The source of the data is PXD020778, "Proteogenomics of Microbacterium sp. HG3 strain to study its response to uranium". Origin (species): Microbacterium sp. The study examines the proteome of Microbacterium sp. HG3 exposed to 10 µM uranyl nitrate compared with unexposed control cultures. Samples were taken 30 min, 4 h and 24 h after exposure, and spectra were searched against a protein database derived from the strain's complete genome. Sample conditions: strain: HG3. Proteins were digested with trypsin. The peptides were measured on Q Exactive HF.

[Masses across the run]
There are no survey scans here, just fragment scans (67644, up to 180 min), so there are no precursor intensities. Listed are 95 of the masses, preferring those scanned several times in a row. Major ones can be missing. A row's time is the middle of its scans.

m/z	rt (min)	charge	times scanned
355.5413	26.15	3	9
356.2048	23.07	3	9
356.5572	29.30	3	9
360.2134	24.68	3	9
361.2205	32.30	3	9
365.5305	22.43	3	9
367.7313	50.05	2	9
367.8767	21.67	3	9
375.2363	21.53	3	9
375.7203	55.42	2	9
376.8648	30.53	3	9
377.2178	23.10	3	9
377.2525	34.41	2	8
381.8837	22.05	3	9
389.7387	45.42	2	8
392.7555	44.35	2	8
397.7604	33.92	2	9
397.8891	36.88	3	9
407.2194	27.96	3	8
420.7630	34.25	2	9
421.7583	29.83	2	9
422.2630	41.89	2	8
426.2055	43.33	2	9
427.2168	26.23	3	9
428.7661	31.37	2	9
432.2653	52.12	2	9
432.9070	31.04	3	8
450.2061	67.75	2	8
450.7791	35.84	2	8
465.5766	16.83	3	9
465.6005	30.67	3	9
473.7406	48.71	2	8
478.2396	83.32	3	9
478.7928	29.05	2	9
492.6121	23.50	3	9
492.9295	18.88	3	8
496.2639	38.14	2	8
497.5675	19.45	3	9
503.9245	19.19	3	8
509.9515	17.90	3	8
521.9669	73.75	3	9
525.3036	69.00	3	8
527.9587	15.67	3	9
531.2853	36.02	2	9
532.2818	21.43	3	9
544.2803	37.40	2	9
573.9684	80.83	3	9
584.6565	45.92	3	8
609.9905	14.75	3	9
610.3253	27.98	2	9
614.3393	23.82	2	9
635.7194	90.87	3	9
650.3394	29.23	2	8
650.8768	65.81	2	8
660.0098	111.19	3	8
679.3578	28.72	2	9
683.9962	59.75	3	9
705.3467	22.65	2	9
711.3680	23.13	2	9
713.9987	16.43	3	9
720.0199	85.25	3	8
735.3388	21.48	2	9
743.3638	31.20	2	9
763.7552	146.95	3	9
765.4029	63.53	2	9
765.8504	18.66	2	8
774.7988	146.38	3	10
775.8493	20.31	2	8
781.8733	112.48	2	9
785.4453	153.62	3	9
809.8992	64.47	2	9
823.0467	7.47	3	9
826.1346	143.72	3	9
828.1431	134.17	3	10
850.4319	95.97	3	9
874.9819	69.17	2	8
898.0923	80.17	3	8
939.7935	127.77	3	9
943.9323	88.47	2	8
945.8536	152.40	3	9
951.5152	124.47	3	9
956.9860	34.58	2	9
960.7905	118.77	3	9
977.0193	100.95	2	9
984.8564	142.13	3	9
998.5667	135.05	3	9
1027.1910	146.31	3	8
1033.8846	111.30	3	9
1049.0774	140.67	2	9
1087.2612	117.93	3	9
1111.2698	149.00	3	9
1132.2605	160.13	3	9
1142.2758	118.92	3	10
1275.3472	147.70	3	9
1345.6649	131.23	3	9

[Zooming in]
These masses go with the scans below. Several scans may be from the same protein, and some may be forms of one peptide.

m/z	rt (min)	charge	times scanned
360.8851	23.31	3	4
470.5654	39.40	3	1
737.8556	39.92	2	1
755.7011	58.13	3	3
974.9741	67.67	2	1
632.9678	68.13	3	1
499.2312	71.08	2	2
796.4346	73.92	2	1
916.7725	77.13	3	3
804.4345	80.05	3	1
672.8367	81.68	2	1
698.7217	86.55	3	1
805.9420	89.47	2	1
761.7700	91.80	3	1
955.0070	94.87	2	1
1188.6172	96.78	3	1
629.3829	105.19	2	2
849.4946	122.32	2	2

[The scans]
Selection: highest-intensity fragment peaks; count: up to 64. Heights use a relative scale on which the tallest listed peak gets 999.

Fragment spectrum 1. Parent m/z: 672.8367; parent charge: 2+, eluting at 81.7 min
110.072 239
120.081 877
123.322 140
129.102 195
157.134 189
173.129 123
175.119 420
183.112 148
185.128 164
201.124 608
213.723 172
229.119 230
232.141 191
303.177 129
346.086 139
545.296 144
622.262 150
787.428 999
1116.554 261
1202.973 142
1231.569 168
Possible identities:
#1 LDDDVIEEIAGR (confident)
Source protein: DEAD/DEAH box helicase (F6W70_11925, A0AAD3X2T5, Microbacterium maritypicum)
Peak annotations:
y7	787.428
a2	201.124
y1	175.119
y10	1116.554
b2	229.119
y2	232.141
internal IA-CO	157.134
y11	1231.569
internal IA	185.128
y5	545.296
internal DDD	346.086
y3	303.177

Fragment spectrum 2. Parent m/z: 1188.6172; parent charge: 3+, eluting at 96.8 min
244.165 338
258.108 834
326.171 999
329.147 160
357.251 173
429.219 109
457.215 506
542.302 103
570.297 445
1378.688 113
Possible identities:
#1 DAAAPLDMLPAASPSLTTGGTAGAPEADRLAVTDLPK at M+2 (possible)
Peak annotations:
internal PLD	326.171
b3	258.108
internal PLDM	457.215
internal PLDML	570.297
y2	244.165
y3	357.251
b4	329.147

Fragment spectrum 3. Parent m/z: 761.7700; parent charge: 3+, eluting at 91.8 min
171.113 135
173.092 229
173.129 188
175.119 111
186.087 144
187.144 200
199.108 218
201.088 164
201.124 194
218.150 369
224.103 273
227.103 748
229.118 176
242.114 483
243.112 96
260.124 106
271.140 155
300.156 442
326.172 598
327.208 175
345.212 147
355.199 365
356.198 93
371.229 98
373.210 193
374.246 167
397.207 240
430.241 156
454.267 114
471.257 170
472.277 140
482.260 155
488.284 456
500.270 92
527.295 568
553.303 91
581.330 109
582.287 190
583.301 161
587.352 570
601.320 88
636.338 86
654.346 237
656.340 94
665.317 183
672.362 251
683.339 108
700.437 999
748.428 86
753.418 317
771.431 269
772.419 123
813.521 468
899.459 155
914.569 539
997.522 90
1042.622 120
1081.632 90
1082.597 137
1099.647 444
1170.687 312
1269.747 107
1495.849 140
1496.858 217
Possible identities: unassigned

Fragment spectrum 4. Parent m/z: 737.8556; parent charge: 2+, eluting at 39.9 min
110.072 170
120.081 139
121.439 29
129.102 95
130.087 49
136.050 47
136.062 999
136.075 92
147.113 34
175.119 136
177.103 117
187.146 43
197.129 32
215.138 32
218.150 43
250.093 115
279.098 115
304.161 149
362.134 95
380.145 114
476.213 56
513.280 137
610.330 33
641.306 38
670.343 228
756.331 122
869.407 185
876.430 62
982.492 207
Possible identities:
#1 YDTIIIDEAHER (probable)
Source protein: ATP-dependent RNA helicase HrpA (hrpA, A0ACD4B3C7, Microbacterium maritypicum)
Peak annotations:
y8	982.492
y7	869.407
imm. H	110.072
y2	304.161
y1	175.119
y6	756.331
b2	279.098
b3	380.145
b3-H2O	362.134
imm. Y	136.075
y5	641.306

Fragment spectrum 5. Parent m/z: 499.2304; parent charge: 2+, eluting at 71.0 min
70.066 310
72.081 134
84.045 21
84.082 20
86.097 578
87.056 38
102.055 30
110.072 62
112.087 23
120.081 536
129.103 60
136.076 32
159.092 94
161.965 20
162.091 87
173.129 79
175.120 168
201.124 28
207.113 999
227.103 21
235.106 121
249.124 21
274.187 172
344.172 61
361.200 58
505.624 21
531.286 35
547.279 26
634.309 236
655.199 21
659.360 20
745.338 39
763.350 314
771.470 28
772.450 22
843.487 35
Possible identities:
#1 SFESWWR (confident)
Source protein: ATP-dependent RNA helicase HrpA (hrpA, A0ACD4B3C7, Microbacterium maritypicum)
Peak annotations:
a2	207.113
imm. F	120.081
y5	763.350
y4	634.309
y1	175.120
b2	235.106
imm. W	159.092
y2-NH3	344.172
y2	361.200
y5-H2O	745.338
imm. E	102.055
y3	547.279
imm. R-NH3	112.087
imm. E-H2O	84.045

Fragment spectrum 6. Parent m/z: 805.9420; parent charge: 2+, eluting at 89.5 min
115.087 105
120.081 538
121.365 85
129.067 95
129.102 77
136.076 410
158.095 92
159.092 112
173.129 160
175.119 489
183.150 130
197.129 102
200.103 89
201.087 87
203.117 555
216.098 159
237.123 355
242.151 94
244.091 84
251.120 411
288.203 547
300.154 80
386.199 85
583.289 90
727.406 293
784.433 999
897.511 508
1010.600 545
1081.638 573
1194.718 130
Possible identities:
#1 SQNSLALLGPLNDIR (probable)
Source protein: ATP-dependent RNA helicase HrpA (hrpA, A0ACD4B3C7, Microbacterium maritypicum)
Peak annotations:
y7	784.433
y10	1081.638
y2	288.203
y9	1010.600
y8	897.511
y1	175.119
y6	727.406
b2	216.098
y11	1194.718
y1-NH3	158.095
b6-H2O	583.289
y3-NH3	386.199

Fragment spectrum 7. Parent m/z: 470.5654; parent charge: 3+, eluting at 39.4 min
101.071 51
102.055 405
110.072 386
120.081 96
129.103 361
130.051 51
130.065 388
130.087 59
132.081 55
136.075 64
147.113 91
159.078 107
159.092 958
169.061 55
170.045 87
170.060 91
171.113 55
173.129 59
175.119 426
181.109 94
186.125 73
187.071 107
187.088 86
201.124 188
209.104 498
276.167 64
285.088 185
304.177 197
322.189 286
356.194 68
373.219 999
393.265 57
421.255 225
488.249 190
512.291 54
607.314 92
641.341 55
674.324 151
Possible identities:
#1 HALVEGEWDPTR (confident)
Source protein: ATP-dependent RNA helicase HrpA (hrpA, A0ACD4B3C7, Microbacterium maritypicum)
Peak annotations:
y3	373.219
imm. W	159.092
b2	209.104
y1	175.119
imm. E	102.055
imm. H	110.072
b3	322.189
b4	421.255
b3-H2O	304.177
y4	488.249
y5	674.324
internal EG	187.071
internal EG-CO	159.078
a2	181.109
b6	607.314
y3-NH3	356.194
y2	276.167
internal EG-H2O	169.061

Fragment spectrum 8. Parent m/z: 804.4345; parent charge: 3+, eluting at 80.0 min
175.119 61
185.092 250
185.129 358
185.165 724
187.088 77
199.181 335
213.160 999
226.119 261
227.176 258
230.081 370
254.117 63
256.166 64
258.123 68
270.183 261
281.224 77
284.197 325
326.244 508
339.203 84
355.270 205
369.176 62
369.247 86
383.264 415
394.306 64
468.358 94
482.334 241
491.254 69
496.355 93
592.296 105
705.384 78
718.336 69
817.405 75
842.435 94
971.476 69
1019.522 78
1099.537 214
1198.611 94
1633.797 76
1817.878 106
Possible identities:
#1 LVLLGVPSPSSYVQEHLTSQEK (probable)
Source protein: ATP-dependent RNA helicase HrpA (hrpA, A0ACD4B3C7, Microbacterium maritypicum)
Peak annotations:
b2	213.160
a2	185.165
b3	326.244
internal VLLG	383.264
internal LL-CO	199.181
internal LLG	284.197
internal LGV	270.183
internal LL	227.176
internal PS	185.092
y9	1099.537
y5	592.296
y7	842.435
y10	1198.611
a5	468.358
b5	496.355
y6	705.384
y4	491.254
y8	971.476
internal PSPS	369.176

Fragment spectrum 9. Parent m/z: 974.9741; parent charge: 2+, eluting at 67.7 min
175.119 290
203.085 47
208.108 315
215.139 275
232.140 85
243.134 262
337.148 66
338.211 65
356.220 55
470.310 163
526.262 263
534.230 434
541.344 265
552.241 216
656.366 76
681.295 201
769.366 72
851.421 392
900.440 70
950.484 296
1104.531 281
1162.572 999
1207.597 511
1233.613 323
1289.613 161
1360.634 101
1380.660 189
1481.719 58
Possible identities:
#1 QPQNTFAPDVPLDTYSR (confident)
Peak annotations:
y10	1162.572
y7	851.421
y11	1233.613
b2-H2O	208.108
y8	950.484
y1	175.119
y4	526.262
b5-NH3	552.241
y12	1380.660
b7-H2O	769.366
b3-NH3	337.148
y13	1481.719

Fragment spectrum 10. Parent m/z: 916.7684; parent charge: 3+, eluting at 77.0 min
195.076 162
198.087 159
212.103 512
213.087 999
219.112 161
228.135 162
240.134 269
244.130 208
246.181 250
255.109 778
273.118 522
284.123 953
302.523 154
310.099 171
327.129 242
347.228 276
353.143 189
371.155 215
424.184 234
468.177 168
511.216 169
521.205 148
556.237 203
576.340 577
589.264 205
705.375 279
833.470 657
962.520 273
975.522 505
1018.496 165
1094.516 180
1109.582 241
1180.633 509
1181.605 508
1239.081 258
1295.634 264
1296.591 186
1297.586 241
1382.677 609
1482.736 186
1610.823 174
Possible identities:
#1 GTNPDASAFYDKVSDAFEKETGATVK (probable)
Peak annotations:
internal PD	213.087
internal PDA	284.123
b3-H2O	255.109
y8	833.470
y13	1382.677
y6	576.340
b3	273.118
internal NP	212.103
y11	1180.633
y7	705.375
y3	347.228
y9	962.520
y12	1295.634
y2	246.181
internal NPD	327.129
y10	1109.582
internal PDAS	371.155
internal DK	244.130
internal PDASAF	589.264
b6	556.237
b4-NH3	353.143
b5-NH3	468.177
internal AF	219.112

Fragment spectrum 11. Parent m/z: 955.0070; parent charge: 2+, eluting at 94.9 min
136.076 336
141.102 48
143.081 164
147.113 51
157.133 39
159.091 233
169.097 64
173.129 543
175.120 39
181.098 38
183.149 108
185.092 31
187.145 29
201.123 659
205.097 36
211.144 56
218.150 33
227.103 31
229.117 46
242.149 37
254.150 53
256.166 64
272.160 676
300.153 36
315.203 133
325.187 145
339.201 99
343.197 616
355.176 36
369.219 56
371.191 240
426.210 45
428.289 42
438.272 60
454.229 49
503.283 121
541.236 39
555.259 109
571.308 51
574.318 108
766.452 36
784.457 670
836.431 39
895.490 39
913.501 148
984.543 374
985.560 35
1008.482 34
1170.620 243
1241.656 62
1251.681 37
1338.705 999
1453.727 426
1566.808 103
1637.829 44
Possible identities:
#1 TVAAIDPAWAEPLAGDLAK (confident)
Source protein: ATP-dependent RNA helicase HrpA (hrpA, A0ACD4B3C7, Microbacterium maritypicum)
Peak annotations:
y13	1338.705
b3	272.160
y8	784.457
b2	201.123
b4	343.197
a2	173.129
y14	1453.727
y10	984.543
y11	1170.620
internal AAID	371.191
imm. W	159.091
internal AA	143.081
y9	913.501
b4-H2O	325.187
a4	315.203
y5	503.283
internal PAWAE	555.259
internal PL-CO	183.149
y6	574.318
y15	1566.808
internal PLAG	339.201
internal PA	169.097
internal AAI	256.166
y12	1241.656
b5-H2O	438.272
internal PL	211.144
b3-H2O	254.150
y1	147.113
b6	571.308
internal PLAGD	454.229
internal PA-CO	141.102
internal ID	229.117
y9-H2O	895.490
internal VAA	242.149
internal AID	300.153
internal PAW	355.176
y8-H2O	766.452
y2	218.150
internal EP	227.103

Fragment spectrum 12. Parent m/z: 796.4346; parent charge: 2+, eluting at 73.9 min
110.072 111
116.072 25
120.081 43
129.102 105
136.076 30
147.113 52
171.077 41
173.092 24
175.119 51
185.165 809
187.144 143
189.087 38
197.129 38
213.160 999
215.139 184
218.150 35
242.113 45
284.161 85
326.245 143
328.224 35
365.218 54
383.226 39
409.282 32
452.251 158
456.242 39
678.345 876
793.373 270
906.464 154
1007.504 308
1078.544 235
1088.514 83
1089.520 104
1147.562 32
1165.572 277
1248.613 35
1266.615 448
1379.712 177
Possible identities:
#1 VIITSATIDPESFAK (confident)
Source protein: ATP-dependent RNA helicase HrpA (hrpA, A0ACD4B3C7, Microbacterium maritypicum)
Peak annotations:
b2	213.160
y6	678.345
a2	185.165
y12	1266.615
y9	1007.504
y11	1165.572
y7	793.373
y10	1078.544
internal IT	215.139
y13	1379.712
y4	452.251
y8	906.464
internal IT-CO	187.144
b3	326.245
y1-H2O	129.102
y3	365.218
y1	147.113
imm. F	120.081
internal TS-H2O	171.077
internal IT-H2O	197.129
internal TS	189.087
y2	218.150
internal IIT	328.224
y12-H2O	1248.613
y11-H2O	1147.562
b4-H2O	409.282
internal AT	173.092

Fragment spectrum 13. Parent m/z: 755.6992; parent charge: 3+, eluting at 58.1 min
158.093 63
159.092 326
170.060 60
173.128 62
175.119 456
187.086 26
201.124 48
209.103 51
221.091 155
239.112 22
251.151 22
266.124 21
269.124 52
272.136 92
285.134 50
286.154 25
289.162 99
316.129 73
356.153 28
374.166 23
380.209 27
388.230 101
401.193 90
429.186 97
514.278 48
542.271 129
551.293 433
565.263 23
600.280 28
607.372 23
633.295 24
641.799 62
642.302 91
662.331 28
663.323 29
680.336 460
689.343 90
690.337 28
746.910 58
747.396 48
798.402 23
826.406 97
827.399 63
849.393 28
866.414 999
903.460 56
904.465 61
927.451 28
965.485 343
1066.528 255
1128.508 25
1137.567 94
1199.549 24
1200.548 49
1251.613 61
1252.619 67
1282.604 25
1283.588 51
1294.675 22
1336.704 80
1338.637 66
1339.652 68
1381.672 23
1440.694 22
Possible identities:
#1 YGAHLFHTSNATVWEYVNR (confident)
Peak annotations:
y6	866.414
y5	680.336
y1	175.119
y4	551.293
y7	965.485
imm. W	159.092
y8	1066.528
b2	221.091
b5	542.271
y3	388.230
y2	289.162
b4	429.186
b7	826.406
y9	1137.567
y2-NH3	272.136
b12-NH3++	642.302
b6	689.343
a4	401.193
internal WE	316.129
y11 isotope	1339.652
y10 isotope	1252.619
y11	1338.637
y1-NH3	158.093
internal TV-CO	173.128
b12-H2O++	641.799
y10	1251.613
b12-NH3	1283.588
internal AH	209.103
internal FH	285.134
internal TV	201.124
a5	514.278
y5-H2O	662.331
b11++	600.280
y6-NH3	849.393
b8	927.451
internal VW	286.154
b10	1128.508
b12-H2O	1282.604
b11	1199.549
internal TSNA	374.166
a7	798.402
b13-H2O	1381.672
internal HT	239.112
internal HL	251.151
internal GAH	266.124

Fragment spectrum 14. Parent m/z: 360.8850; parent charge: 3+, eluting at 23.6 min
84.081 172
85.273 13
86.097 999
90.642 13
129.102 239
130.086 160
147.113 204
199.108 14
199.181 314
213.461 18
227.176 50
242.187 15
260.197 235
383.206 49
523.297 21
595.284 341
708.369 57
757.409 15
Possible identities:
#1 ILPERPDLK (confident)
Source protein: ATP-dependent RNA helicase HrpA (hrpA, A0ACD4B3C7, Microbacterium maritypicum)
Peak annotations:
imm. L/I	86.097
internal PERPD	595.284
a2	199.181
y1-H2O	129.102
y2	260.197
y1	147.113
imm. K-NH3	84.081
y1-NH3	130.086
internal PERPDL	708.369
b2	227.176
internal PER	383.206
y6	757.409
y2-H2O	242.187

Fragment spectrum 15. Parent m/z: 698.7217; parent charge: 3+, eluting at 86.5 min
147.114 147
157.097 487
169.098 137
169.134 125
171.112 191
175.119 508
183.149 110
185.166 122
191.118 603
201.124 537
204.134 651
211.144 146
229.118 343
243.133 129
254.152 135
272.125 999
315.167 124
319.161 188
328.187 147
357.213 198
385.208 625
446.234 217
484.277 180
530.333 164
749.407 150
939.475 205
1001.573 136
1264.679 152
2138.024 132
Possible identities:
#1 GVDIVIGTPGRIEDLINQGK (likely)
#2 GVDIVIGTPGRIEDLLNQGK (unlikely)
The I/L forms fit the peaks equally well.
Source protein: a variant or close relative of DEAD/DEAH box helicase (F6W70_11925, A0AAD3X2T5, Microbacterium maritypicum)
Peak annotations for the first candidate:
b3	272.125
y2	204.134
b4	385.208
internal DI-CO	201.124
b2	157.097
internal DI	229.118
y4	446.234
a4	357.213
internal IG	171.112
b5	484.277
y14++	749.407
y1	147.114
internal VDI	328.187
internal IE	243.133
y3-NH3	315.167

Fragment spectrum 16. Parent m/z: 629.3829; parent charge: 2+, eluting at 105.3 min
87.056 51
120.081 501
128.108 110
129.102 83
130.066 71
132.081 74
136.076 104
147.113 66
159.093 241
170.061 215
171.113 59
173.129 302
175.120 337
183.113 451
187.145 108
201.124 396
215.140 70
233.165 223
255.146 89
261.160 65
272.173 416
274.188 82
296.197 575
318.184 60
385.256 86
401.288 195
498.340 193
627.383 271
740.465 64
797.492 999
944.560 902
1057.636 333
Possible identities:
#1 VTLFGLEIIPR (confident)
Source protein: ATP-dependent RNA helicase HrpA (hrpA, A0ACD4B3C7, Microbacterium maritypicum)
Peak annotations:
y7	797.492
y8	944.560
b3-H2O	296.197
imm. F	120.081
b2-H2O	183.113
y2	272.173
b2	201.124
y1	175.120
y9	1057.636
a2	173.129
y5	627.383
internal LF-CO	233.165
y4	498.340
internal TL-CO	187.145
y2-NH3	255.146
y3	385.256
internal TL	215.140
internal LF	261.160
y6	740.465
internal LFG	318.184
internal GL	171.113

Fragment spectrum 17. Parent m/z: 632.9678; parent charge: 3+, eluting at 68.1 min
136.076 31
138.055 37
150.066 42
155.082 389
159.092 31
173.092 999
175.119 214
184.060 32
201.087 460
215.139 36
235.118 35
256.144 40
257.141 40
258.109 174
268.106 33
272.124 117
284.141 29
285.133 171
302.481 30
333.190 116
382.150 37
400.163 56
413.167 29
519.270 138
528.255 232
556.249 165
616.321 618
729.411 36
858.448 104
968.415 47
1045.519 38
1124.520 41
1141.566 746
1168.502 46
Possible identities:
#1 AEGVDFHPADEIPWSAR (confident)
Peak annotations:
a2	173.092
y10	1141.566
y5	616.321
b2	201.087
y1	175.119
b3	258.109
internal FH	285.133
y4	519.270
internal GVD	272.124
y3	333.190
y7	858.448
internal DFH	400.163
b11	1168.502
internal FH-CO	257.141
internal PW-CO	256.144
y6	729.411
internal HP	235.118
imm. W	159.092
internal PADE	413.167
internal PW	284.141

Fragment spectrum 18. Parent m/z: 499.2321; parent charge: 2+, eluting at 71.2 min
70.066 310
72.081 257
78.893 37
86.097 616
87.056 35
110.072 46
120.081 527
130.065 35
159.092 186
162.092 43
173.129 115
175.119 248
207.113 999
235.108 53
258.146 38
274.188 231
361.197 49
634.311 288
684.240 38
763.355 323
The same precursor as scan 5 and at about the same time. Shared peaks include that scan's b2, y1, y2, y4 and y5.
Possible identities:
#1 SFESWWR (confident)
Source protein: ATP-dependent RNA helicase HrpA (hrpA, A0ACD4B3C7, Microbacterium maritypicum)
Peak annotations:
a2	207.113
imm. F	120.081
y5	763.355
y4	634.311
y1	175.119
imm. W	159.092
b2	235.108
y2	361.197

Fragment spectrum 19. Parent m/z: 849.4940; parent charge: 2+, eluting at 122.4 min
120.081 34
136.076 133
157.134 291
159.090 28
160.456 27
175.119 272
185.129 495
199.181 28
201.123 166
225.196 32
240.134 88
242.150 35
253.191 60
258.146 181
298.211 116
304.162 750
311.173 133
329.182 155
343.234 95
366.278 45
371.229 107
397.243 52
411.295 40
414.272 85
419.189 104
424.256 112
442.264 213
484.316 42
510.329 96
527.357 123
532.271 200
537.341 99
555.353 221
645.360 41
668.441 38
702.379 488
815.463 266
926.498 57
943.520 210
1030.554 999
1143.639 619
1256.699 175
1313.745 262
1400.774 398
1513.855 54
Possible identities:
#1 ALLSGLLSQIGILDER (confident)
Source protein: ATP-dependent RNA helicase HrpA (hrpA, A0ACD4B3C7, Microbacterium maritypicum)
Peak annotations:
y9	1030.554
y2	304.162
y10	1143.639
b2	185.129
y6	702.379
y13	1400.774
a2	157.134
y1	175.119
y7	815.463
y12	1313.745
b6	555.353
b5	442.264
y8	943.520
y4	532.271
internal LSG	258.146
internal LS	201.123
internal LSQ	329.182
internal LSQ-H2O	311.173
a6	527.357
b3	298.211
b5-H2O	424.256
internal LLSG	371.229
y3	419.189
b6-H2O	537.341
internal LSG-H2O	240.134
a5	414.272
y8-NH3	926.498
y14	1513.855
y5	645.360
b7	668.441
internal QI	242.150

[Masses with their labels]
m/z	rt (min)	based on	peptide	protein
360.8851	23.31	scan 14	ILPERPDLK	hrpA
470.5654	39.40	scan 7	HALVEGEWDPTR	hrpA
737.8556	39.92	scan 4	YDTIIIDEAHER	hrpA
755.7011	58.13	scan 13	YGAHLFHTSNATVWEYVNR	-
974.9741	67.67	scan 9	QPQNTFAPDVPLDTYSR	-
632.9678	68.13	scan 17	AEGVDFHPADEIPWSAR	-
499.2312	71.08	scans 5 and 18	SFESWWR	hrpA
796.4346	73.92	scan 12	VIITSATIDPESFAK	hrpA
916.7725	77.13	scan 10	GTNPDASAFYDKVSDAFEKETGATVK	-
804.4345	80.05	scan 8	LVLLGVPSPSSYVQEHLTSQEK	hrpA
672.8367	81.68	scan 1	LDDDVIEEIAGR	DEAD/DEAH box helicase (A0AAD3X2T5)
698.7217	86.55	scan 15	GVDIVIGTPGRIEDLINQGK (I or L uncertain)	a variant or close relative of DEAD/DEAH box helicase (A0AAD3X2T5)
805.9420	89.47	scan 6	SQNSLALLGPLNDIR	hrpA
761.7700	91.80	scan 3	unknown	-
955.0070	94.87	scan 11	TVAAIDPAWAEPLAGDLAK	hrpA
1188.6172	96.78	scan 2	DAAAPLDMLPAASPSLTTGGTAGAPEADRLAVTDLPK at M+2 (uncertain)	-
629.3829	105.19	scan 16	VTLFGLEIIPR	hrpA
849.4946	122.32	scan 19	ALLSGLLSQIGILDER	hrpA

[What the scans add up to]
- Scans 1 and 15: 2 peptides of DEAD/DEAH box helicase (F6W70_11925, A0AAD3X2T5, Microbacterium maritypicum) or of its close relatives.
- Scans 4, 5, 6, 7, 8, 11, 12, 14, 16, 18 and 19: 10 peptides of ATP-dependent RNA helicase HrpA (hrpA, A0ACD4B3C7, Microbacterium maritypicum). These scans cover residues 123-134, 148-171, 585-600, 661-679, 700-710, 730-741, 796-802, 1089-1110 and 1190-1204 of its 1316 residues.